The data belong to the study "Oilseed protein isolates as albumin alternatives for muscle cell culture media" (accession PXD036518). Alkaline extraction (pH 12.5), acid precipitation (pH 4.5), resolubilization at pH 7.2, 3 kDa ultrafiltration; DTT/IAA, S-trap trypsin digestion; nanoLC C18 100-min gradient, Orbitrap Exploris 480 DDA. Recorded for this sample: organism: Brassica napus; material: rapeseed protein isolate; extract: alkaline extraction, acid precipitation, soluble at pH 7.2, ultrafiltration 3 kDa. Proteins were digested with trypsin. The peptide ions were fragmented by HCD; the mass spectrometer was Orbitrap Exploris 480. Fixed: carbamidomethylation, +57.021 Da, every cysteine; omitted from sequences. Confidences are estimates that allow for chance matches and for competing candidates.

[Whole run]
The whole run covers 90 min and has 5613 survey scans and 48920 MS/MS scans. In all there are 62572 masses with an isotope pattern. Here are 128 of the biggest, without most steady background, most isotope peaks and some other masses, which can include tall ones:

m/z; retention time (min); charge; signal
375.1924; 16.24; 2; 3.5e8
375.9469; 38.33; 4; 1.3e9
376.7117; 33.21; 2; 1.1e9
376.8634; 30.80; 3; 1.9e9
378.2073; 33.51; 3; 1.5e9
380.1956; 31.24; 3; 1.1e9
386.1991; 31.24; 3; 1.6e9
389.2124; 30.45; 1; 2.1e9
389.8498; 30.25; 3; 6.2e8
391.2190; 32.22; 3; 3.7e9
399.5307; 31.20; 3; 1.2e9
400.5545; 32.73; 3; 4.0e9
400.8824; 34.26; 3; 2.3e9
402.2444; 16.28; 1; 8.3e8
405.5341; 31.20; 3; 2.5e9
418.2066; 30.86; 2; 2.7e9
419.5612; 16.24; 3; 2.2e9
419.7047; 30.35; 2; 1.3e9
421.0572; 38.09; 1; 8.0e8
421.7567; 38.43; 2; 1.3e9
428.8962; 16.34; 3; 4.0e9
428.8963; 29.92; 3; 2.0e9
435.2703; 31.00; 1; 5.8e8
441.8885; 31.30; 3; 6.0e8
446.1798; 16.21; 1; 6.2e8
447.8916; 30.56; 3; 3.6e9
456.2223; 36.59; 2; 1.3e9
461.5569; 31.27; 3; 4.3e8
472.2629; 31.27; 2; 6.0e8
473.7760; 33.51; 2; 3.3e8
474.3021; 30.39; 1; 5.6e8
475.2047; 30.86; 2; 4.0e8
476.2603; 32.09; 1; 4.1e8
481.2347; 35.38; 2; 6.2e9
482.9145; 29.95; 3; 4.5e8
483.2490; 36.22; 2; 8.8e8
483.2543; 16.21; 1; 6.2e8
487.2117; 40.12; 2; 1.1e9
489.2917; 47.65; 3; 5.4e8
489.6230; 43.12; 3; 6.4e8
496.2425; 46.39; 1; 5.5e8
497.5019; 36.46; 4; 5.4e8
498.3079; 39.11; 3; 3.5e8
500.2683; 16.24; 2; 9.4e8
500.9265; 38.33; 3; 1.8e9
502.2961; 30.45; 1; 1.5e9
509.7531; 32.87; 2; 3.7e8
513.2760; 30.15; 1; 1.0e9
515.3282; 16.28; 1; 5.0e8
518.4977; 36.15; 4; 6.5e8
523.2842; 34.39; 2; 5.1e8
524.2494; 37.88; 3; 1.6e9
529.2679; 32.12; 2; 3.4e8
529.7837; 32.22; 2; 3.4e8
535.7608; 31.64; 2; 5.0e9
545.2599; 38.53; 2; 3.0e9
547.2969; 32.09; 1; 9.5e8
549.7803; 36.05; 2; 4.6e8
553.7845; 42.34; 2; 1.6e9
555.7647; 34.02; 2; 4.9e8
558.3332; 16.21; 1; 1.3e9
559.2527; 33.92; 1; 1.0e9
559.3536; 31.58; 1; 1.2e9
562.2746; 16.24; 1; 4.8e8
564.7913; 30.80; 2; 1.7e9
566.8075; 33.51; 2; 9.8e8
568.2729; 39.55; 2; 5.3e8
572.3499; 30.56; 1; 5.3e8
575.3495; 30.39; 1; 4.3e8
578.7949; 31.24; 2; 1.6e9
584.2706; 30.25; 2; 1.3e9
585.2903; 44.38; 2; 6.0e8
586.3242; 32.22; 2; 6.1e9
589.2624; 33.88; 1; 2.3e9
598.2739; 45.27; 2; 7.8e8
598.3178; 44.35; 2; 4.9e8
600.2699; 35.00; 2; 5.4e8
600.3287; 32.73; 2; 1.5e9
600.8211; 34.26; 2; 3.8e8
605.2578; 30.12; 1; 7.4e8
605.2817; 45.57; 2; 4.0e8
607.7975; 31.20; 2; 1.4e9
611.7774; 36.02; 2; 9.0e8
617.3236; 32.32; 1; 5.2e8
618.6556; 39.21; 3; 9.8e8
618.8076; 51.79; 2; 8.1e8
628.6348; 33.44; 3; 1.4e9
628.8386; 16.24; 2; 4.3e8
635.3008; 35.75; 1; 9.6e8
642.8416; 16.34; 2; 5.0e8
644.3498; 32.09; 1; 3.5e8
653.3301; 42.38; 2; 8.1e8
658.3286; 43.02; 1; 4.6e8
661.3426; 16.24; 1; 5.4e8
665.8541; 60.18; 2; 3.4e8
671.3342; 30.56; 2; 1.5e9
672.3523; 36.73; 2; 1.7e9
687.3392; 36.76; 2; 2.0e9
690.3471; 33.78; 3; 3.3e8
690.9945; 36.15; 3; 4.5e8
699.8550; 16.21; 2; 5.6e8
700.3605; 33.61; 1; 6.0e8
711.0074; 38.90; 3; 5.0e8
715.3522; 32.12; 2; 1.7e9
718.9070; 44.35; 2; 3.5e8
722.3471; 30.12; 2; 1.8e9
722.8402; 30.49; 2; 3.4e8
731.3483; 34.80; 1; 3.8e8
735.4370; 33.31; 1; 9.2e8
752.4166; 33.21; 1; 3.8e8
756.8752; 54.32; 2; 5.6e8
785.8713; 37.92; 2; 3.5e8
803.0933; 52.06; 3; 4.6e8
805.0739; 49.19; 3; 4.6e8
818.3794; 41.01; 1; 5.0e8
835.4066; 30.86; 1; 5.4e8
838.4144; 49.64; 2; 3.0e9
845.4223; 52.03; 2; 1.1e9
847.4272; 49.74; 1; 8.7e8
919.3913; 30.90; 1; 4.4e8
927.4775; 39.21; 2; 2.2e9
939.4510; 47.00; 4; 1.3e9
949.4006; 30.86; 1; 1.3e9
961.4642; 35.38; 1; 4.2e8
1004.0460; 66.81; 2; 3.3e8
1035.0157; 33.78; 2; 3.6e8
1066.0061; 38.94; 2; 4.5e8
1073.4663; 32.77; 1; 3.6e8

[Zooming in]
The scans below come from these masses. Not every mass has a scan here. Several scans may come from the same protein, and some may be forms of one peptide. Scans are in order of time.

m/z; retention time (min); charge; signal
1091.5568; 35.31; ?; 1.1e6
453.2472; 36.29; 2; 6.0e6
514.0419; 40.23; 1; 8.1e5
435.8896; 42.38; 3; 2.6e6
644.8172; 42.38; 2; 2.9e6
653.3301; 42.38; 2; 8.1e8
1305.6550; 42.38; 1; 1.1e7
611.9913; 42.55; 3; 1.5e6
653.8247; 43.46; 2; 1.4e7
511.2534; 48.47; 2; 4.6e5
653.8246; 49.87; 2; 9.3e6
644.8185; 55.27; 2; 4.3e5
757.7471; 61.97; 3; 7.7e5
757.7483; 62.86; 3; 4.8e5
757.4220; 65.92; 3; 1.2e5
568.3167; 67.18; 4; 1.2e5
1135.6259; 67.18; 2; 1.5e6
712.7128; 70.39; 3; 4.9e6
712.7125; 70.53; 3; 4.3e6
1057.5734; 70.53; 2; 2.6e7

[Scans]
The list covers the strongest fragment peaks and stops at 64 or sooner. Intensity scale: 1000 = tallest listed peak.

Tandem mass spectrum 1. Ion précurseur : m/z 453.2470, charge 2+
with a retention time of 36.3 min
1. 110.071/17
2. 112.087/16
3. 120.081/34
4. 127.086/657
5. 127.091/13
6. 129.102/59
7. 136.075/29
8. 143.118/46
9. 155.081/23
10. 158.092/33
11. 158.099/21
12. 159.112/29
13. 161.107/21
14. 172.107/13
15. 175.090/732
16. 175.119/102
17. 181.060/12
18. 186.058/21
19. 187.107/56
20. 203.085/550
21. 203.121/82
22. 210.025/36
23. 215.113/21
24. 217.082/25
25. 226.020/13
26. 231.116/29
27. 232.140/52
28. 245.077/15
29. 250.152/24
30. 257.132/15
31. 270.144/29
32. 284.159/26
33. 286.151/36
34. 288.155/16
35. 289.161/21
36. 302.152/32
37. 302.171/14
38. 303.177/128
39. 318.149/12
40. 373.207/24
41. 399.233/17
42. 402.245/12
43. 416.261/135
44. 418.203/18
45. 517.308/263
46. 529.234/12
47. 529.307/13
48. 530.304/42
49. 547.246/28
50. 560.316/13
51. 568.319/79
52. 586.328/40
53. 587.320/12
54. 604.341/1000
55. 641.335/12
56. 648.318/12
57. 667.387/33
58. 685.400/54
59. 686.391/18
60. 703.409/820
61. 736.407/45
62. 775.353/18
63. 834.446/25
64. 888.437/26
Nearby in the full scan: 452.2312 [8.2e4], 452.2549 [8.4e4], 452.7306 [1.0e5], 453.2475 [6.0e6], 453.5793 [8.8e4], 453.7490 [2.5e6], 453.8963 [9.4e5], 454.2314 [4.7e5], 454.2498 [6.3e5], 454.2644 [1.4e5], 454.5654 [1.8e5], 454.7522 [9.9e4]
Fragment annotation: y1+ 175.119; y2+ 232.140; y3+ 303.177; y4+ 416.261; y5+ 517.308; y6+ 604.341; y7+ 703.409; y8+ 834.446; b2+ 203.085; b3+ 302.152; y1-NH3+ 158.092; y2-NH3+ 215.113; y3-NH3+ 286.151; y4-NH3+ 399.233; y5-H2O++ 250.152; y6-H2O+ 586.328; y7-H2O+ 685.400; a2+ 175.090; int. VS-CO 159.112; int. VS 187.107; int. MV-CO 203.121; int. MV 231.116; int. VST-H2O 270.144; int. STL-H2O 284.159; int. VST 288.155; int. STL 302.171; int. MVS 318.149; int. STLA 373.207; imm R-NH3 112.087
Shortlist:
* AMVSTLAGR	firm, 99%

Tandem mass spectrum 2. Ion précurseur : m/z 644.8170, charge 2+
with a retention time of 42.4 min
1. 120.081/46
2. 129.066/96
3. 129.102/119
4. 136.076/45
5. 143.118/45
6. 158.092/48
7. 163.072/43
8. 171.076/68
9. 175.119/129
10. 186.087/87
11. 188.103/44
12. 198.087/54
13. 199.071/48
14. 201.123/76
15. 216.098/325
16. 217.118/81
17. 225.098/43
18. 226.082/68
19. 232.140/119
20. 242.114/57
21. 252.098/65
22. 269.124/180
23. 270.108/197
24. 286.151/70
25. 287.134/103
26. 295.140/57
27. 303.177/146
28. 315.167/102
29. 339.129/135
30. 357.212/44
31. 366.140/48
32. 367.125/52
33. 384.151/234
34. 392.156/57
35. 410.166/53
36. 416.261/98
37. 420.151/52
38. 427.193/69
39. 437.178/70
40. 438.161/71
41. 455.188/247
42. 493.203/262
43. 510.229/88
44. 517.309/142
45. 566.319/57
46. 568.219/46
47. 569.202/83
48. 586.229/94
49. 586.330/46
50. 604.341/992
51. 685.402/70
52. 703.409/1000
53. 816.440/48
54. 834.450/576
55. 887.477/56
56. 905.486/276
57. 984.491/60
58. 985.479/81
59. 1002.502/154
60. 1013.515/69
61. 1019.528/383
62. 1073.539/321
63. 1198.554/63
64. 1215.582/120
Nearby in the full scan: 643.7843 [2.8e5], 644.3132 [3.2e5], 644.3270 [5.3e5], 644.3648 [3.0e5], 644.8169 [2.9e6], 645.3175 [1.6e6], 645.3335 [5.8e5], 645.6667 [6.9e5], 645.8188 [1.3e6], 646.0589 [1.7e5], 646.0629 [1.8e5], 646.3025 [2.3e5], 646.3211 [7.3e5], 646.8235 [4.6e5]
Against scan 1, the neutral mass is about 383.14 Da heavier. Recurring here: that scan's y1+, y2+, y3+, y4+, y5+, y6+, y7+ and y8+. Shifted by that mass: scan 1's b2+ to 586.229 (b6+ here).
Fragment annotation: y1+ 175.119; y2+ 232.140; y3+ 303.177; y4+ 416.261; y5+ 517.309; y6+ 604.341; y7+ 703.409; y8+ 834.450; y9+ 905.486; y10+ 1002.502; y11+ 1073.539; b2+ 216.098; b3+ 287.134; b4+ 384.151; b5+ 455.188; b6+ 586.229; y1-NH3+ 158.092; y3-NH3+ 286.151; y6-H2O+ 586.330; y7-H2O+ 685.402; y8-H2O+ 816.440; y9-H2O+ 887.477; y10-H2O+ 984.491; y10-NH3+ 985.479; b2-H2O+ 198.087; b2-NH3+ 199.071; b3-H2O+ 269.124; b3-NH3+ 270.108; b4-H2O+ 366.140; b4-NH3+ 367.125; b5-H2O+ 437.178; b5-NH3+ 438.161; b6-H2O+ 568.219; b6-NH3+ 569.202; a2+ 188.103; a5+ 427.193; int. AG 129.066; int. NA 186.087
Shortlist:
* TNAN(-17.03)AMVSTLAGR	fair, 75%
* other	speculative, 25%

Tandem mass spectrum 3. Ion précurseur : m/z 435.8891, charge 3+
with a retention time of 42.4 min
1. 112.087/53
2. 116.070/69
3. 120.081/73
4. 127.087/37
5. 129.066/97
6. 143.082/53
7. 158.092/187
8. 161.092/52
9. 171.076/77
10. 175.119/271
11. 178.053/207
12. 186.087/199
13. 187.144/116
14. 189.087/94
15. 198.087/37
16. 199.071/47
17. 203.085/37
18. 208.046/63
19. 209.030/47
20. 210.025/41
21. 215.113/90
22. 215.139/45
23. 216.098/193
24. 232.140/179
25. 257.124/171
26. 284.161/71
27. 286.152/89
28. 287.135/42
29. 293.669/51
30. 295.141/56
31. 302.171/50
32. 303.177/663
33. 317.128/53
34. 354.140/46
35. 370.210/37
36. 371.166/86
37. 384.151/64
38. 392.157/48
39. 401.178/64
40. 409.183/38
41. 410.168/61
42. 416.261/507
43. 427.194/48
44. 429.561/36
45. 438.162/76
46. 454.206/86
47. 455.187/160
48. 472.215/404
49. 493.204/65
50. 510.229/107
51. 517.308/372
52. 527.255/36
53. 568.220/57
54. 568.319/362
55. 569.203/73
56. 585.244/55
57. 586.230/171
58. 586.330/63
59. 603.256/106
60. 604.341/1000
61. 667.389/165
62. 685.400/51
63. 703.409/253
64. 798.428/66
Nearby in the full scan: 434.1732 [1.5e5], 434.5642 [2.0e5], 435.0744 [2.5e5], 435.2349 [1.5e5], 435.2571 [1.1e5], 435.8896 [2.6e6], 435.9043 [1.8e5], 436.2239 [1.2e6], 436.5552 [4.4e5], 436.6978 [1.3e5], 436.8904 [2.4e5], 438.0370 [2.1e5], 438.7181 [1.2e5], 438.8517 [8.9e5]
Relative to scan 1, the neutral mass is about 400.17 Da heavier. Shared peaks include that scan's y1+, y2+, y3+, y4+, y5+, y6+ and y7+. Moved by the same mass: that scan's b2+ to 603.256 (b6+ here).
Fragment annotation: y1+ 175.119; y2+ 232.140; y3+ 303.177; y4+ 416.261; y5+ 517.308; y6+ 604.341; y7+ 703.409; b2+ 216.098; b3+ 287.135; b4+ 401.178; b5+ 472.215; b6+ 603.256; y1-NH3+ 158.092; y2-NH3+ 215.113; y3-NH3+ 286.152; y6-H2O+ 586.330; y6-H2O++ 293.669; y7-H2O+ 685.400; b2-H2O+ 198.087; b2-NH3+ 199.071; b4-NH3+ 384.151; b5-H2O+ 454.206; b5-NH3+ 455.187; b6-H2O+ 585.244; b6-NH3+ 586.230; int. AG 129.066; int. ST-CO 161.092; int. ST-H2O 171.076; int. NA 186.087; int. TL-CO 187.144; int. ST 189.087; int. AM 203.085; int. TL 215.139; int. ANA 257.124; int. STL-H2O 284.161; int. STL 302.171; int. NAM 317.128; int. NANA 371.166; imm R-NH3 112.087
Shortlist:
* TNANAMVSTLAGR	firm, 99%

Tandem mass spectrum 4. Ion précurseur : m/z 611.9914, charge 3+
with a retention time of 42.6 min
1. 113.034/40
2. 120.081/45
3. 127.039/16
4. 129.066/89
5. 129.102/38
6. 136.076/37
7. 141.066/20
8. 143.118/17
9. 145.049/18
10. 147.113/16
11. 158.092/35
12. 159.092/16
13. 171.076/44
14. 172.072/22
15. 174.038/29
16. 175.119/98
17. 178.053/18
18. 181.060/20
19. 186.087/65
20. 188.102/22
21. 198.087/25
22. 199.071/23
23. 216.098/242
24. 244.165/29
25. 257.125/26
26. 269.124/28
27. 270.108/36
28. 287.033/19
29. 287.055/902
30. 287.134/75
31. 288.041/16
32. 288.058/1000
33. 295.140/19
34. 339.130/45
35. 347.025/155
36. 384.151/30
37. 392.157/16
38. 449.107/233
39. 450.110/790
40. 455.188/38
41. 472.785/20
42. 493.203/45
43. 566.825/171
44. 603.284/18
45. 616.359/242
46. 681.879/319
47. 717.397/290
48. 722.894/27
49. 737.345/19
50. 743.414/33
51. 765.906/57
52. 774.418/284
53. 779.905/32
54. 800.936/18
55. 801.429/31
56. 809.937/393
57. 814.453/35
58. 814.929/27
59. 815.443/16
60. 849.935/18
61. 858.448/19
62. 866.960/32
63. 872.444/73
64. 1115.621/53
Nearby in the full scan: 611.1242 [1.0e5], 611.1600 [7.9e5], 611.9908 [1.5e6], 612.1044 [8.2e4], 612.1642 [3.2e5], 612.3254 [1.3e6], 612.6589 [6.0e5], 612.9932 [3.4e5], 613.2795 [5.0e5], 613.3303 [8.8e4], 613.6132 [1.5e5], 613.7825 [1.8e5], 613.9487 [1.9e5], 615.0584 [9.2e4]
Compared with scan 3, the neutral mass is about 528.31 Da heavier. Shared peaks include scan 3's b2+, b3+ and y1+.
Fragment annotation: y1+ 175.119; y9++ 472.785; y11++ 566.825; y12++ 616.359; y13++ 681.879; y14++ 717.397; y15++ 774.418; y16++ 809.937; y17++ 866.960; b2+ 216.098; b3+ 287.134; y1-NH3+ 158.092; y7-NH3+ 743.414; y8-NH3+ 814.453; y11-NH3+ 1115.621; y15-NH3++ 765.906; y16-H2O++ 800.936; y16-NH3++ 801.429; y17-NH3++ 858.448; b2-H2O+ 198.087; b2-NH3+ 199.071; b3-H2O+ 269.124; b3-NH3+ 270.108; b4-NH3+ 384.151; b5-NH3+ 455.188; a2+ 188.102; int. ANA 257.125
Shortlist:
* TNANAMVSTLAGRTSALR	firm, 99%

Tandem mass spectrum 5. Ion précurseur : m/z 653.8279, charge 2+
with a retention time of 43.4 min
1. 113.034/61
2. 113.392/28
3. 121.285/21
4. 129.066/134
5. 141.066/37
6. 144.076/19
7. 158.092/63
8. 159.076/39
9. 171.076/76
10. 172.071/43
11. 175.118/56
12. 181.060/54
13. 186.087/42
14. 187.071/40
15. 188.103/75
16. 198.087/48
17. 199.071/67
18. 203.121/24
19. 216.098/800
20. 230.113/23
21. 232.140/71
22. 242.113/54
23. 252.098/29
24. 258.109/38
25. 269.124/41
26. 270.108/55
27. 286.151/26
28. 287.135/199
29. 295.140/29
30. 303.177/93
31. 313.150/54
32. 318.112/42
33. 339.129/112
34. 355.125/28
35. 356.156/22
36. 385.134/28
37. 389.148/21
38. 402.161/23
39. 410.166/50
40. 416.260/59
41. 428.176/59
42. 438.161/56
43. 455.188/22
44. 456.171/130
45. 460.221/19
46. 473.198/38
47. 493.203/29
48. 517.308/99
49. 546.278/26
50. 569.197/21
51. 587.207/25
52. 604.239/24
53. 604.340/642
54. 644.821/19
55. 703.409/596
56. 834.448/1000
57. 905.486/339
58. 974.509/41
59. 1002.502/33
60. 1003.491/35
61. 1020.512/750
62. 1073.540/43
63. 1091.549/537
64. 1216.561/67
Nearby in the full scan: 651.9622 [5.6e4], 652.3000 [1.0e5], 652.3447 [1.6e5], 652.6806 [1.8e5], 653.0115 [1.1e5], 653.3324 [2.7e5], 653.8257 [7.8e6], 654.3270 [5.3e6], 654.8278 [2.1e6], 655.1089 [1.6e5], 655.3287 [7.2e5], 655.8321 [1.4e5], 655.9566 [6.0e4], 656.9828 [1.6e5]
Compared with scan 3, this peptide measures about 1.00 Da heavier. The peaks in common include that scan's b3+, y1+, y2+, y3+, y4+, y5+, y6+ and y7+. Shifted by that mass: scan 3's b6+ to 604.239.
Fragment annotation: y1+ 175.118; y2+ 232.140; y3+ 303.177; y4+ 416.260; y5+ 517.308; y6+ 604.340; y7+ 703.409; y8+ 834.448; y9+ 905.486; y10+ 1020.512; y11+ 1091.549; y11++ 546.278; b2+ 216.098; b3+ 287.135; b4+ 402.161; b5+ 473.198; b6+ 604.239; y1-NH3+ 158.092; y3-NH3+ 286.151; y10-H2O+ 1002.502; y10-NH3+ 1003.491; y11-H2O+ 1073.540; b2-H2O+ 198.087; b2-NH3+ 199.071; b3-H2O+ 269.124; b3-NH3+ 270.108; b4-NH3+ 385.134; b5-H2O+ 455.188; b5-NH3+ 456.171; b6-NH3+ 587.207; a2+ 188.103; prec-H2O++ 644.821; int. AG 129.066; int. AN(+0.98)-CO 159.076; int. NA 186.087; int. AN(+0.98) 187.071; int. AN(+0.98)A 258.109; int. N(+0.98)AM 318.112; int. AN(+0.98)AM 389.148
Shortlist:
* TNAN(+0.98)AMVSTLAGR	firm, 99%

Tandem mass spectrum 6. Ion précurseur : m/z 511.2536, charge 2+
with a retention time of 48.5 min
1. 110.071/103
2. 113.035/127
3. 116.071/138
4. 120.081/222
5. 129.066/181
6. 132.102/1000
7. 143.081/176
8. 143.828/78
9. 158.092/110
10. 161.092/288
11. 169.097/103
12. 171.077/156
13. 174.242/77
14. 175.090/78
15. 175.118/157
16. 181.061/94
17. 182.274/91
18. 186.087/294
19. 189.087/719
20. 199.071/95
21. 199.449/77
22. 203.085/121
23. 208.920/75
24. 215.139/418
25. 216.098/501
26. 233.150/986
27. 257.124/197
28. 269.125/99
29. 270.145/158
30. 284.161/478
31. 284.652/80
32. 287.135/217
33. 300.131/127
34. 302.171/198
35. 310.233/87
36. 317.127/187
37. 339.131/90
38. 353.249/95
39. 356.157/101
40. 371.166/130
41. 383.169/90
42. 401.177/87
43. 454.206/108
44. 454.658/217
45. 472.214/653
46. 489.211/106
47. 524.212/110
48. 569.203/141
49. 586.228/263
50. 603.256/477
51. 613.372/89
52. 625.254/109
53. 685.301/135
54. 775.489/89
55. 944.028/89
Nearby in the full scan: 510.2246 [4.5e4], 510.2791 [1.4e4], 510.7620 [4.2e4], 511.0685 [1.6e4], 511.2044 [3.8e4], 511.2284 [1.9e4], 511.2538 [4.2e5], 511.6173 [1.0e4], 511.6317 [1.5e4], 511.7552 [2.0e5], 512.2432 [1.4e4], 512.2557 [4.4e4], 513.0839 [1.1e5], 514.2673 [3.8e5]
Relative to scan 3, this peptide measures about 284.15 Da lighter. Shared peaks include scan 3's b2+, b3+, b4+, b5+ and b6+. Shifted by that mass: scan 3's y5+ to 233.150 (y2+ here).
Fragment annotation: y1+ 132.102; y2+ 233.150; b2+ 216.098; b3+ 287.135; b4+ 401.177; b5+ 472.214; b6+ 603.256; y2-H2O+ 215.139; y3-H2O+ 302.171; b2-NH3+ 199.071; b3-H2O+ 269.125; b4-H2O+ 383.169; b5-H2O+ 454.206; b6-NH3+ 586.228; b7-NH3+ 685.301; int. NA-CO 158.092; int. ST-CO 161.092; int. ST-H2O 171.077; int. AM-CO 175.090; int. NA 186.087; int. ST 189.087; int. AM 203.085; int. ANA 257.124; int. NAN 300.131; int. NAM 317.127; int. NANA 371.166
Shortlist:
* TNANAMVSTL	firm, 99%

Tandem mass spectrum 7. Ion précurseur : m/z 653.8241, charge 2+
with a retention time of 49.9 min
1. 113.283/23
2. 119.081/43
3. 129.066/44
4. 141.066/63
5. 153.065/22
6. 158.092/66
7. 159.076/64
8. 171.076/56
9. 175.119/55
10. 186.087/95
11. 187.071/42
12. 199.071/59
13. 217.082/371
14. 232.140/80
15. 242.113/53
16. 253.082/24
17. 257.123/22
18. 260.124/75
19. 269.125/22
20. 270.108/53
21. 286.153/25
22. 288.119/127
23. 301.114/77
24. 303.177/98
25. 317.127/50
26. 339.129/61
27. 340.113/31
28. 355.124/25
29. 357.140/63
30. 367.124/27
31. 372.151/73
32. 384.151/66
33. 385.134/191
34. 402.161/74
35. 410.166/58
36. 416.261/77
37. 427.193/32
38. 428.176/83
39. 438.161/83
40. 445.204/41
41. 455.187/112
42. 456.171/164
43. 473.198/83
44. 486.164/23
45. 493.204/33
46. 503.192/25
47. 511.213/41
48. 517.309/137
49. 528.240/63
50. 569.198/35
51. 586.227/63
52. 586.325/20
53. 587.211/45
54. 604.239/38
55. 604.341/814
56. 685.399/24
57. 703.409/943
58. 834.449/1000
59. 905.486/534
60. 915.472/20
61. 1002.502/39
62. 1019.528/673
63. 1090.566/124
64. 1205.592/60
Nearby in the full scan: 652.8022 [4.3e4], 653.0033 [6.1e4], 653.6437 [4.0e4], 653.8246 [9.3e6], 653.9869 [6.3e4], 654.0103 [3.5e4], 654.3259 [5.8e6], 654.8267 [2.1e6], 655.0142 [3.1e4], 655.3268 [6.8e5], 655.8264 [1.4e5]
The same precursor as scan 5, but 6 min later. A modification may sit on another residue here, which would move the fragments between the two sites. Shared peaks include scan 5's y2+, y3+, y4+, y5+, y6+, y7+, y8+ and y9+.
Fragment annotation: y1+ 175.119; y2+ 232.140; y3+ 303.177; y4+ 416.261; y5+ 517.309; y6+ 604.341; y7+ 703.409; y8+ 834.449; y9+ 905.486; y10+ 1019.528; y11+ 1090.566; y12+ 1205.592; b2+ 217.082; b3+ 288.119; b4+ 402.161; b5+ 473.198; b6+ 604.239; y1-NH3+ 158.092; y3-NH3+ 286.153; y6-H2O+ 586.325; y7-H2O+ 685.399; y10-NH3+ 1002.502; b2-H2O+ 199.071; b3-H2O+ 270.108; b4-H2O+ 384.151; b4-NH3+ 385.134; b5-H2O+ 455.187; b5-NH3+ 456.171; b6-H2O+ 586.227; b6-NH3+ 587.211; a3+ 260.124; a5+ 445.204; int. AG 129.066; int. N(+0.98)A-CO 159.076; int. AN 186.087; int. N(+0.98)A 187.071; int. ANA 257.123; int. N(+0.98)AN 301.114; int. NAM 317.127; int. N(+0.98)ANA 372.151
Shortlist:
* TN(+0.98)ANAMVSTLAGR	firm, 99%

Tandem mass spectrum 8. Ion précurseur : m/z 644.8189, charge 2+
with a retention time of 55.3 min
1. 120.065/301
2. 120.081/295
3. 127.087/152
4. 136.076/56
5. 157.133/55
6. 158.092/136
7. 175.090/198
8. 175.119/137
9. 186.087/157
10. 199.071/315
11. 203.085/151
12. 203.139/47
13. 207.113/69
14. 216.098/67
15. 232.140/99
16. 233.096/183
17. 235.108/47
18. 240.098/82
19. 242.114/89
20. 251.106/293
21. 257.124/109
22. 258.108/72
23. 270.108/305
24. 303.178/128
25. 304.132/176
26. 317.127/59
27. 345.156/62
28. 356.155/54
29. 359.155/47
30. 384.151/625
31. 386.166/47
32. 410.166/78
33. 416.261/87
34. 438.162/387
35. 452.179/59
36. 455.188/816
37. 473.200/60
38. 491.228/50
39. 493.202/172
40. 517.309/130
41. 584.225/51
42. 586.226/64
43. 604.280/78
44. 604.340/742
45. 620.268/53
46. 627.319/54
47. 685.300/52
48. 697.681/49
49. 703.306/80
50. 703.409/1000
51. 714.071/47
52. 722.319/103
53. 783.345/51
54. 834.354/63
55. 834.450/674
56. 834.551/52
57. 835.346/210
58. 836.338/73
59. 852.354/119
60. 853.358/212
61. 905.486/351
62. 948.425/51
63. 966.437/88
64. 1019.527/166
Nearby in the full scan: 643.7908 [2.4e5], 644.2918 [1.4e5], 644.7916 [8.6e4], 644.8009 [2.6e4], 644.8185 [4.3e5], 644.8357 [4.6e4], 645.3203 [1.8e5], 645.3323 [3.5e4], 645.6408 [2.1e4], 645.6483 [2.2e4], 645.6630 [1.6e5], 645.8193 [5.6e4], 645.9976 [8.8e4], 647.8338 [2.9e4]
Compared with scan 3, the neutral mass is about 17.02 Da lighter. Recurring here: scan 3's y1+, y2+, y3+, y4+, y5+, y6+ and y7+. Moved by the same mass: that scan's b2+ to 199.071, b3+ to 270.108, b4+ to 384.151, b5+ to 455.188, b6+ to 586.226.
Fragment annotation: y1+ 175.119; y2+ 232.140; y3+ 303.178; y4+ 416.261; y5+ 517.309; y6+ 604.340; y7+ 703.409; y8+ 834.450; y9+ 905.486; y10+ 1019.527; b2+ 199.071; b3+ 270.108; b4+ 384.151; b5+ 455.188; b6+ 586.226; b7+ 685.300; y1-NH3+ 158.092; b5-NH3+ 438.162; a3+ 242.114; a4+ 356.155; int. AM-CO 175.090; int. AN 186.087; int. AM 203.085; int. ANA 257.124; int. NAM 317.127
Shortlist:
* TN(-17.03)ANAMVSTLAGR	fair, 65%
* other	speculative, 35%

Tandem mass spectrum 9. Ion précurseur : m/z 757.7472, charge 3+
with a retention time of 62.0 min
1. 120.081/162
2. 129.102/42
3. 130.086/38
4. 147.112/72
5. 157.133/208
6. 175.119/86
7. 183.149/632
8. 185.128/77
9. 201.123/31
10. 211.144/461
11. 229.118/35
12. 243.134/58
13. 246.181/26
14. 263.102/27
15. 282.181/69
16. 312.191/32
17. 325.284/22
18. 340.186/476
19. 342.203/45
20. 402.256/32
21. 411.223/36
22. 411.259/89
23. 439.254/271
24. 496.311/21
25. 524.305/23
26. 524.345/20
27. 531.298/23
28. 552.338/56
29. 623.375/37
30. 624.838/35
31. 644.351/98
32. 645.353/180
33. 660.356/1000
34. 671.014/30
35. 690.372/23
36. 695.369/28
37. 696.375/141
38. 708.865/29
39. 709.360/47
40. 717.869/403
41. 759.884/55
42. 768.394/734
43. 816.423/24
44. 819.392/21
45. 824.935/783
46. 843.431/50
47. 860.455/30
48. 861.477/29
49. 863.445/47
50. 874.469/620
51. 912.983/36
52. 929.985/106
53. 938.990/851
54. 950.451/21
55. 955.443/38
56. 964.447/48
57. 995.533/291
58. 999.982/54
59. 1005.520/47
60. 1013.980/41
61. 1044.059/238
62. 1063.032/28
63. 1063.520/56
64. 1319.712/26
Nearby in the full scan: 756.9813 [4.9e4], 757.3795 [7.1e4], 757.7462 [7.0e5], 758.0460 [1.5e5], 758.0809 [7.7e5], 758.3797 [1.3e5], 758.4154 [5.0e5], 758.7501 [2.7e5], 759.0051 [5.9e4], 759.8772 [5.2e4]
Fragment annotation: y1+ 175.119; y3+ 402.256; y4+ 531.298; y7+ 860.455; y10++ 624.838; y11+ 1319.712; y11++ 660.356; y12++ 717.869; y13++ 768.394; y14++ 824.935; y15++ 874.469; y16++ 938.990; y17++ 995.533; y18++ 1044.059; y18+++ 696.375; b2+ 185.128; b3+ 282.181; b5+ 524.305; b6+ 623.375; y7-NH3+ 843.431; y12-H2O++ 708.865; y12-NH3++ 709.360; y13-NH3++ 759.884; y14-NH3++ 816.423; y16-H2O++ 929.985; a2+ 157.133; a5+ 496.311; int. LP-CO 183.149; int. IS 201.123; int. LP 211.144; int. EV 229.118; int. LE 243.134; int. PLE 340.186; int. LEV 342.203; int. PLEV 439.254; int. PLEVI 552.338; imm F 120.081
Shortlist:
* ALPLEVITN(+0.98)AFQISLEEARR	tentative, 50%
* ALPLEVLTN(+0.98)AFQISLEEARR	tentative, 50%

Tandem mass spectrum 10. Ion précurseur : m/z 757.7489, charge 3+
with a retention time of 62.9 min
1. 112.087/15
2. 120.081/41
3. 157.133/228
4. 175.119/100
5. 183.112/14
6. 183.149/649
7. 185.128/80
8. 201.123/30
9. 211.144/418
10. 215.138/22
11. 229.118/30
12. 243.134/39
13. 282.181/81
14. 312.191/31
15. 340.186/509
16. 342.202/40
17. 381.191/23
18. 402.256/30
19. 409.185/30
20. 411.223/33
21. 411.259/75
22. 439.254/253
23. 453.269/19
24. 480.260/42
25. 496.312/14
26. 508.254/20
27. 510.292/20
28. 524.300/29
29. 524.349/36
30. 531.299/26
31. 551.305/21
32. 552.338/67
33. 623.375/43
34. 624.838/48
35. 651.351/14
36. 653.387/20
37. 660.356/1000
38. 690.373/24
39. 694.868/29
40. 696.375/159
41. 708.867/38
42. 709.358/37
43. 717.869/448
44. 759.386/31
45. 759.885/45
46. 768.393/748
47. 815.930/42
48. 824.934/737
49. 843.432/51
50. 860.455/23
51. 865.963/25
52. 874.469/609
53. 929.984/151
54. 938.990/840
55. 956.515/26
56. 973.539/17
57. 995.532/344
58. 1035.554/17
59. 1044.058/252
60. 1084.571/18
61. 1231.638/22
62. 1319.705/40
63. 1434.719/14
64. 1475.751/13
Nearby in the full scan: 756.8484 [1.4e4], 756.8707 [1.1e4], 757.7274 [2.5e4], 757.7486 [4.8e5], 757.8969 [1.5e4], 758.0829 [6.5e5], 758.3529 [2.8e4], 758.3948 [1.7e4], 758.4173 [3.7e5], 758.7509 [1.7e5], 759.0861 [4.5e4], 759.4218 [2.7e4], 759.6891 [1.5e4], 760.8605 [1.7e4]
Fragment annotation: y1+ 175.119; y3+ 402.256; y4+ 531.299; y7+ 860.455; y8+ 973.539; y9++ 551.305; y10++ 624.838; y11+ 1319.705; y11++ 660.356; y12+ 1434.719; y12++ 717.869; y13++ 768.393; y14++ 824.934; y15++ 874.469; y16++ 938.990; y17++ 995.532; y18++ 1044.058; y18+++ 696.375; b2+ 185.128; b3+ 282.181; b6+ 623.375; y7-NH3+ 843.432; y8-NH3+ 956.515; y9-NH3+ 1084.571; y10-NH3+ 1231.638; y11-H2O++ 651.351; y12-H2O++ 708.867; y12-NH3++ 709.358; y13-H2O++ 759.386; y13-NH3++ 759.885; y14-H2O++ 815.930; y15-NH3++ 865.963; y16-H2O++ 929.984; y18-NH3++ 1035.554; a2+ 157.133; int. IS-H2O 183.112; int. LP-CO 183.149; int. IS 201.123; int. LP 211.144; int. IT 215.138; int. EV 229.118; int. LE 243.134; int. PLE 340.186; int. LEV 342.202; int. PLEV 439.254; int. LPLE 453.269; int. PLEVI 552.338; int. PLEVIT 653.387; imm R-NH3 112.087; imm F 120.081
Shortlist:
* ALPLEVITN(+0.98)AFQISLEEARR	tentative, 50%
* ALPLEVLTN(+0.98)AFQISLEEARR	tentative, 50%

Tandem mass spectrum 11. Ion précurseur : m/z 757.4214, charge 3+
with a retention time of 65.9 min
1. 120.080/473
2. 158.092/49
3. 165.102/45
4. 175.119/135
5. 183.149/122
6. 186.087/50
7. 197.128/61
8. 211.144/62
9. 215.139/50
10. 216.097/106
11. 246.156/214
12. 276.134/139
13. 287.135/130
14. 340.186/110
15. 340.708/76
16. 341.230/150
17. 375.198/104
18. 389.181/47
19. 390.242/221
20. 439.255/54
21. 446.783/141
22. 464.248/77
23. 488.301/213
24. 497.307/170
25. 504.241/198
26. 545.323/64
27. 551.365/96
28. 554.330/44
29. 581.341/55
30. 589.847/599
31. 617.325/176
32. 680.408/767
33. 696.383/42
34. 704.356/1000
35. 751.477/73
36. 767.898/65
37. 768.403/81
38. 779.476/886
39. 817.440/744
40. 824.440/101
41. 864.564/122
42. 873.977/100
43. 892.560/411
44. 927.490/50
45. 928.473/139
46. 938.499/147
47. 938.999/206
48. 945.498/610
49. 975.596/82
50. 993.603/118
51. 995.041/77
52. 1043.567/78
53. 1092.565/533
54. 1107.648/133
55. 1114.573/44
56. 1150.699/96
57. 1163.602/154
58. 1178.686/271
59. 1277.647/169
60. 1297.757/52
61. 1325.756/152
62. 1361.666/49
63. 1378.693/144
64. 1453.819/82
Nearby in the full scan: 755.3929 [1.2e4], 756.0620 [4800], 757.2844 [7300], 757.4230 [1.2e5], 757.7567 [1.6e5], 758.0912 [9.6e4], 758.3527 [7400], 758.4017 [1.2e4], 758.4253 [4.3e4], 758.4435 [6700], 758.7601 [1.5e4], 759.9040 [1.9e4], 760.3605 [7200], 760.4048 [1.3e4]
Fragment annotation: y1+ 175.119; y2+ 246.156; y3+ 375.198; y4+ 504.241; y5+ 617.325; y6+ 704.356; y7+ 817.440; y8+ 945.498; y9+ 1092.565; y10+ 1163.602; y11+ 1277.647; y12+ 1378.693; b3+ 341.230; b5+ 551.365; b6+ 680.408; b6++ 340.708; b7+ 779.476; b7++ 390.242; b8+ 892.560; b8++ 446.783; b9+ 993.603; b9++ 497.307; b10+ 1107.648; b10++ 554.330; b11+ 1178.686; b11++ 589.847; b12+ 1325.756; b13+ 1453.819; y1-NH3+ 158.092; y8-H2O+ 927.490; y8-NH3+ 928.473; y8-H2O++ 464.248; y12-NH3+ 1361.666; b9-H2O+ 975.596; b9-H2O++ 488.301; b10-H2O++ 545.323; a7+ 751.477; a8+ 864.564; a11+ 1150.699; a12+ 1297.757; int. LP-CO 183.149; int. NA 186.087; int. IT-H2O 197.128; int. LP 211.144; int. IT 215.139; int. TN 216.097; int. FQ 276.134; int. TNA 287.135; int. PLE 340.186; int. PLEV 439.255; imm F 120.080
Shortlist:
* RALPLEVITNAFQISLEEAR	tentative, 50%
* RALPLEVLTNAFQISLEEAR	tentative, 50%

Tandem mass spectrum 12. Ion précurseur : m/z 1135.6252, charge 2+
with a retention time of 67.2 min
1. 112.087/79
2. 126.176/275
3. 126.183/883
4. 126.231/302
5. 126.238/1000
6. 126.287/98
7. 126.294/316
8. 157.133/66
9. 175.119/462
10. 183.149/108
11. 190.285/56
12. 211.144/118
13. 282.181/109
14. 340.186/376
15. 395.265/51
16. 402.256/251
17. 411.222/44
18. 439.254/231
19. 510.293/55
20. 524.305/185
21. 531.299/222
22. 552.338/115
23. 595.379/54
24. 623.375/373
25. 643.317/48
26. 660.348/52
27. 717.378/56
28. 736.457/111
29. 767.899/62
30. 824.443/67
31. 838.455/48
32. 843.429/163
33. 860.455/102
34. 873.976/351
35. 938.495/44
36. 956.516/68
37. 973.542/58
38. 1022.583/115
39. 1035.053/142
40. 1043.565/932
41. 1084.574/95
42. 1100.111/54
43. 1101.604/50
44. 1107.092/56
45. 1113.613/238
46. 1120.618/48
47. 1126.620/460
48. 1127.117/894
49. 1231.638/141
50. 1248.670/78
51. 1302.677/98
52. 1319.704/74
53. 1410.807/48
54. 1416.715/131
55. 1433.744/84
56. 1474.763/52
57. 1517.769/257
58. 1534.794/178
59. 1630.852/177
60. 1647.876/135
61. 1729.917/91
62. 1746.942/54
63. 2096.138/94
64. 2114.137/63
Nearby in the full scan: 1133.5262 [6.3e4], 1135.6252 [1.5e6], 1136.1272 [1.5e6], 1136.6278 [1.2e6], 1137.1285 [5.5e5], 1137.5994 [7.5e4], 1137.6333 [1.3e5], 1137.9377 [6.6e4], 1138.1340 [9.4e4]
Fragment annotation: y1+ 175.119; y3+ 402.256; y4+ 531.299; y7+ 860.455; y8+ 973.542; y9+ 1101.604; y10+ 1248.670; y11+ 1319.704; y12+ 1433.744; y12++ 717.378; y13+ 1534.794; y13++ 767.899; y14+ 1647.876; y14++ 824.443; y15+ 1746.942; y15++ 873.976; y16++ 938.495; y18++ 1043.565; y19++ 1100.111; b3+ 282.181; b4+ 395.265; b5+ 524.305; b6+ 623.375; b7+ 736.457; b10+ 1022.583; b13+ 1410.807; b19+ 2096.138; y5-NH3+ 643.317; y7-NH3+ 843.429; y8-NH3+ 956.516; y9-NH3+ 1084.574; y10-NH3+ 1231.638; y11-NH3+ 1302.677; y12-NH3+ 1416.715; y13-NH3+ 1517.769; y14-NH3+ 1630.852; y15-NH3+ 1729.917; y18-NH3++ 1035.053; a2+ 157.133; a6+ 595.379; prec-H2O++ 1126.620; prec-NH3++ 1127.117; int. LP-CO 183.149; int. LP 211.144; int. PLE 340.186; int. PLEV 439.254; int. PLEVI 552.338; imm R-NH3 112.087
Shortlist:
* ALPLEVITNAFQISLEEARR	tentative, 50%
* ALPLEVLTNAFQISLEEARR	tentative, 50%

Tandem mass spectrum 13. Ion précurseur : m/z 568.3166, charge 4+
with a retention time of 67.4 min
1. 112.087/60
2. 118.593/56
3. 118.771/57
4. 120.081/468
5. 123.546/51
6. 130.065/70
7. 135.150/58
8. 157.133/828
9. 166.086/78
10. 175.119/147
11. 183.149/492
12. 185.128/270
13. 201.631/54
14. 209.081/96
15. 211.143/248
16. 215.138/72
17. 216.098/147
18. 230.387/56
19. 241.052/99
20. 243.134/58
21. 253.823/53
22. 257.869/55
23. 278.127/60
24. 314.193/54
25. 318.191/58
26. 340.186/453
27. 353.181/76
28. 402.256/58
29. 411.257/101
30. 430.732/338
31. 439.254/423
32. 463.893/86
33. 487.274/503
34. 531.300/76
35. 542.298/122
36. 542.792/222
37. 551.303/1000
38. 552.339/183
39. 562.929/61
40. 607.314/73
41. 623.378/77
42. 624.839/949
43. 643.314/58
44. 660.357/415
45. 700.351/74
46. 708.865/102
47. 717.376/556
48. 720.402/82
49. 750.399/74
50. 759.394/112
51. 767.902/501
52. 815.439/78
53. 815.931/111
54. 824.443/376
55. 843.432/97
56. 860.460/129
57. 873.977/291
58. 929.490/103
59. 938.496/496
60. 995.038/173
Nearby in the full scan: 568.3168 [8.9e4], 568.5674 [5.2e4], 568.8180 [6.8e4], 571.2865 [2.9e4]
Fragment annotation: y1+ 175.119; y3+ 402.256; y3++ 201.631; y4+ 531.300; y7+ 860.460; y7++ 430.732; y8++ 487.274; y9++ 551.303; y10++ 624.839; y11++ 660.357; y12++ 717.376; y13++ 767.902; y14++ 824.443; y15++ 873.977; y16++ 938.496; y17++ 995.038; b2+ 185.128; b6+ 623.378; y2-NH3+ 314.193; y5-NH3+ 643.314; y7-NH3+ 843.432; y9-H2O++ 542.298; y9-NH3++ 542.792; y12-NH3++ 708.865; y13-NH3++ 759.394; y14-H2O++ 815.439; y14-NH3++ 815.931; y16-H2O++ 929.490; a2+ 157.133; int. LP-CO 183.149; int. LP 211.143; int. IT 215.138; int. TN 216.098; int. LE 243.134; int. PLE 340.186; int. PLEV 439.254; int. PLEVI 552.339; imm R-NH3 112.087; imm F 120.081
Shortlist:
* ALPLEVITNAFQISLEEARR	tentative, 50%
* ALPLEVLTNAFQISLEEARR	tentative, 50%

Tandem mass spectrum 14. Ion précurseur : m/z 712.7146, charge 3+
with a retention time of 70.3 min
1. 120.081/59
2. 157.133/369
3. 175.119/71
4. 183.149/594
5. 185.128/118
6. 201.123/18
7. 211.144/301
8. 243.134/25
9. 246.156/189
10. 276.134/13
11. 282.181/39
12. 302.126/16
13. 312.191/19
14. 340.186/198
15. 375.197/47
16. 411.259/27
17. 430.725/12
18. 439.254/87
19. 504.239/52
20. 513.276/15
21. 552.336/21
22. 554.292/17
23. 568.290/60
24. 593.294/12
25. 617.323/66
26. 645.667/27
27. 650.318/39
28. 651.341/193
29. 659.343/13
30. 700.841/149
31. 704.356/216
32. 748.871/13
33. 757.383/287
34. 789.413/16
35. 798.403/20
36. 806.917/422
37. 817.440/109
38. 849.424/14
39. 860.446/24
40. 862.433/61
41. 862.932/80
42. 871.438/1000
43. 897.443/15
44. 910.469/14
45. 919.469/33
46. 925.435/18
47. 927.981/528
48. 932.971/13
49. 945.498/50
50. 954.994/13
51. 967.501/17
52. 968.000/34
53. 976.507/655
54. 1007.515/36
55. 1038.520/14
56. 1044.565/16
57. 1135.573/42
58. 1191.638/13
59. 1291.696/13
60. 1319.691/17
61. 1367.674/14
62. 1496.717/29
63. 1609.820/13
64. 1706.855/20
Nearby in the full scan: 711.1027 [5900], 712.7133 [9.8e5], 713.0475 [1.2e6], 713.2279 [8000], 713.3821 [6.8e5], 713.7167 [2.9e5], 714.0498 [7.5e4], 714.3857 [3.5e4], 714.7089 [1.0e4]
Fragment annotation: no assignments
Shortlist: unidentified

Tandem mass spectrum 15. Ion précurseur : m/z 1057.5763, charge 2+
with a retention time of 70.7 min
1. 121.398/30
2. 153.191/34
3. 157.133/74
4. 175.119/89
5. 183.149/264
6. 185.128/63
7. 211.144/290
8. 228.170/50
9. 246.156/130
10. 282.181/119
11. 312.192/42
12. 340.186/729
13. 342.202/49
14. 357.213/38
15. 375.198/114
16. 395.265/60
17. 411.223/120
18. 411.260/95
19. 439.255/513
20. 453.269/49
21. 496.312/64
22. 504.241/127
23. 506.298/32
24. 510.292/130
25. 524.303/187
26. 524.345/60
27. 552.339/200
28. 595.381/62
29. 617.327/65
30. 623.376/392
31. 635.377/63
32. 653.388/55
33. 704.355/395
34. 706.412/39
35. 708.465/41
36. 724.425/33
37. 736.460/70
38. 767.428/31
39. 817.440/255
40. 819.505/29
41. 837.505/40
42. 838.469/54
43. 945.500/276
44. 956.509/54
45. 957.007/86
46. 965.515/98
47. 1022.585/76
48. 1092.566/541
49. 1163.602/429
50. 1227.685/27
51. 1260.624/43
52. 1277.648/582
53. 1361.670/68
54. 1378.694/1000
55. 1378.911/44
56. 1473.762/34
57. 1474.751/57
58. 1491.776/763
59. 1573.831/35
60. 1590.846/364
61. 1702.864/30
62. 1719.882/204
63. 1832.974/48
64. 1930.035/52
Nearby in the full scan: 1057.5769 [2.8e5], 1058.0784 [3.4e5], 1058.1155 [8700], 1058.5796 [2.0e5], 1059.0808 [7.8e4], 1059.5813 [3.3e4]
Fragment annotation: y1+ 175.119; y2+ 246.156; y3+ 375.198; y4+ 504.241; y5+ 617.327; y6+ 704.355; y7+ 817.440; y8+ 945.500; y9+ 1092.566; y10+ 1163.602; y11+ 1277.648; y12+ 1378.694; y13+ 1491.776; y14+ 1590.846; y15+ 1719.882; y16+ 1832.974; y17+ 1930.035; y17++ 965.515; b2+ 185.128; b3+ 282.181; b4+ 395.265; b5+ 524.303; b6+ 623.376; b7+ 736.460; b8+ 837.505; b10+ 1022.585; y11-NH3+ 1260.624; y12-NH3+ 1361.670; y13-H2O+ 1473.762; y13-NH3+ 1474.751; y14-NH3+ 1573.831; y15-NH3+ 1702.864; y17-H2O++ 956.509; y17-NH3++ 957.007; b5-H2O+ 506.298; a2+ 157.133; a5+ 496.312; a6+ 595.381; a7+ 708.465; int. LP-CO 183.149; int. LP 211.144; int. PLE 340.186; int. LEV 342.202; int. PLEV 439.255; int. LPLE 453.269; int. PLEVI 552.339; int. PLEVIT 653.388
Shortlist:
* ALPLEVITNAFQISLEEAR	tentative, 50%
* ALPLEVLTNAFQISLEEAR	tentative, 50%

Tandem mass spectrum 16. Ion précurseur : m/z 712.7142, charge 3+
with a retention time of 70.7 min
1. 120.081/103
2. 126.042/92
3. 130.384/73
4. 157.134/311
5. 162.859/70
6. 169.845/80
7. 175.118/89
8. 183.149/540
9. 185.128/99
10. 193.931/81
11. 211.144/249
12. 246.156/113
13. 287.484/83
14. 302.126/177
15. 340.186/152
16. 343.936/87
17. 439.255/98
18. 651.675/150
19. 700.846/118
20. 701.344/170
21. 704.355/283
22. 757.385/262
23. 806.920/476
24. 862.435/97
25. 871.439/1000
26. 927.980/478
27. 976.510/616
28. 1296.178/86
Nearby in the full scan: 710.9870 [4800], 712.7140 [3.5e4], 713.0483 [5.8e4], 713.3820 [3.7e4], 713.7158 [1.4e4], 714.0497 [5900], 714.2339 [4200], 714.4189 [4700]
Fragment annotation: y1+ 175.118; y2+ 246.156; y12++ 700.846; y13++ 757.385; y14++ 806.920; y15++ 871.439; y16++ 927.980; y17++ 976.510; b2+ 185.128; y15-H2O++ 862.435; a2+ 157.134; int. LP-CO 183.149; int. LP 211.144; int. PLE 340.186; int. PLEV 439.255; imm F 120.081; y12++ isotope 701.344
Shortlist:
* ALPLEVITNAFQISLEEAR with a sodium ion in place of a proton (+21.982 Da) (unlocalised)	speculative, 20%
* ALPLEVLTNAFQISLEEAR and a sodium ion in place of a proton (+21.982 Da), position not fixed by the fragments	speculative, 20%
* other	tentative, 60%

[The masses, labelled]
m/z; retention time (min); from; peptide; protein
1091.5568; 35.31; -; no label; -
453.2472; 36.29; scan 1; AMVSTLAGR; CRU1
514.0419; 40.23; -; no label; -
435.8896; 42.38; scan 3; TNANAMVSTLAGR; CRU1
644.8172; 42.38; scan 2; TNAN(-17.03)AMVSTLAGR (uncertain); CRU1, if the peptide is right
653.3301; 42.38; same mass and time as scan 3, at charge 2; TNANAMVSTLAGR; CRU1
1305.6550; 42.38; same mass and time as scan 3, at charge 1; TNANAMVSTLAGR; CRU1
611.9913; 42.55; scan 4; TNANAMVSTLAGRTSALR; CRU1
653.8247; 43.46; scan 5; TNAN(+0.98)AMVSTLAGR; CRU1
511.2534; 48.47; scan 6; TNANAMVSTL; CRU1
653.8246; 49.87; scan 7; TN(+0.98)ANAMVSTLAGR; CRU1
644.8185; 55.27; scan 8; TN(-17.03)ANAMVSTLAGR (uncertain); CRU1, if the peptide is right
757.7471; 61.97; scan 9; ALPLEVITN(+0.98)AFQISLEEARR (I or L uncertain); CRU1
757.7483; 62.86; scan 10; ALPLEVITN(+0.98)AFQISLEEARR (I or L uncertain); CRU1
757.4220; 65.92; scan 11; RALPLEVITNAFQISLEEAR (I or L uncertain); CRU1
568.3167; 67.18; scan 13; ALPLEVITNAFQISLEEARR (I or L uncertain); CRU1
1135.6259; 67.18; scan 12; ALPLEVITNAFQISLEEARR (I or L uncertain); CRU1
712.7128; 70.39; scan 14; no label; -
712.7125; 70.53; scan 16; ALPLEVITNAFQISLEEAR + a sodium ion in place of a proton (+21.982 Da) (site open) (only a guess); CRU1, if the peptide is right
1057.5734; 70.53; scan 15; ALPLEVITNAFQISLEEAR (I or L uncertain); CRU1

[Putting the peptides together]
- Scans 1, 3, 4, 5, 6, 7, 9, 10, 11, 12, 13 and 15: 7 peptides of Cruciferin CRU1 (CRU1, P33525). These scans cover residues 445-482 of its 509 residues. Scans 2, 8 and 16 may belong here too.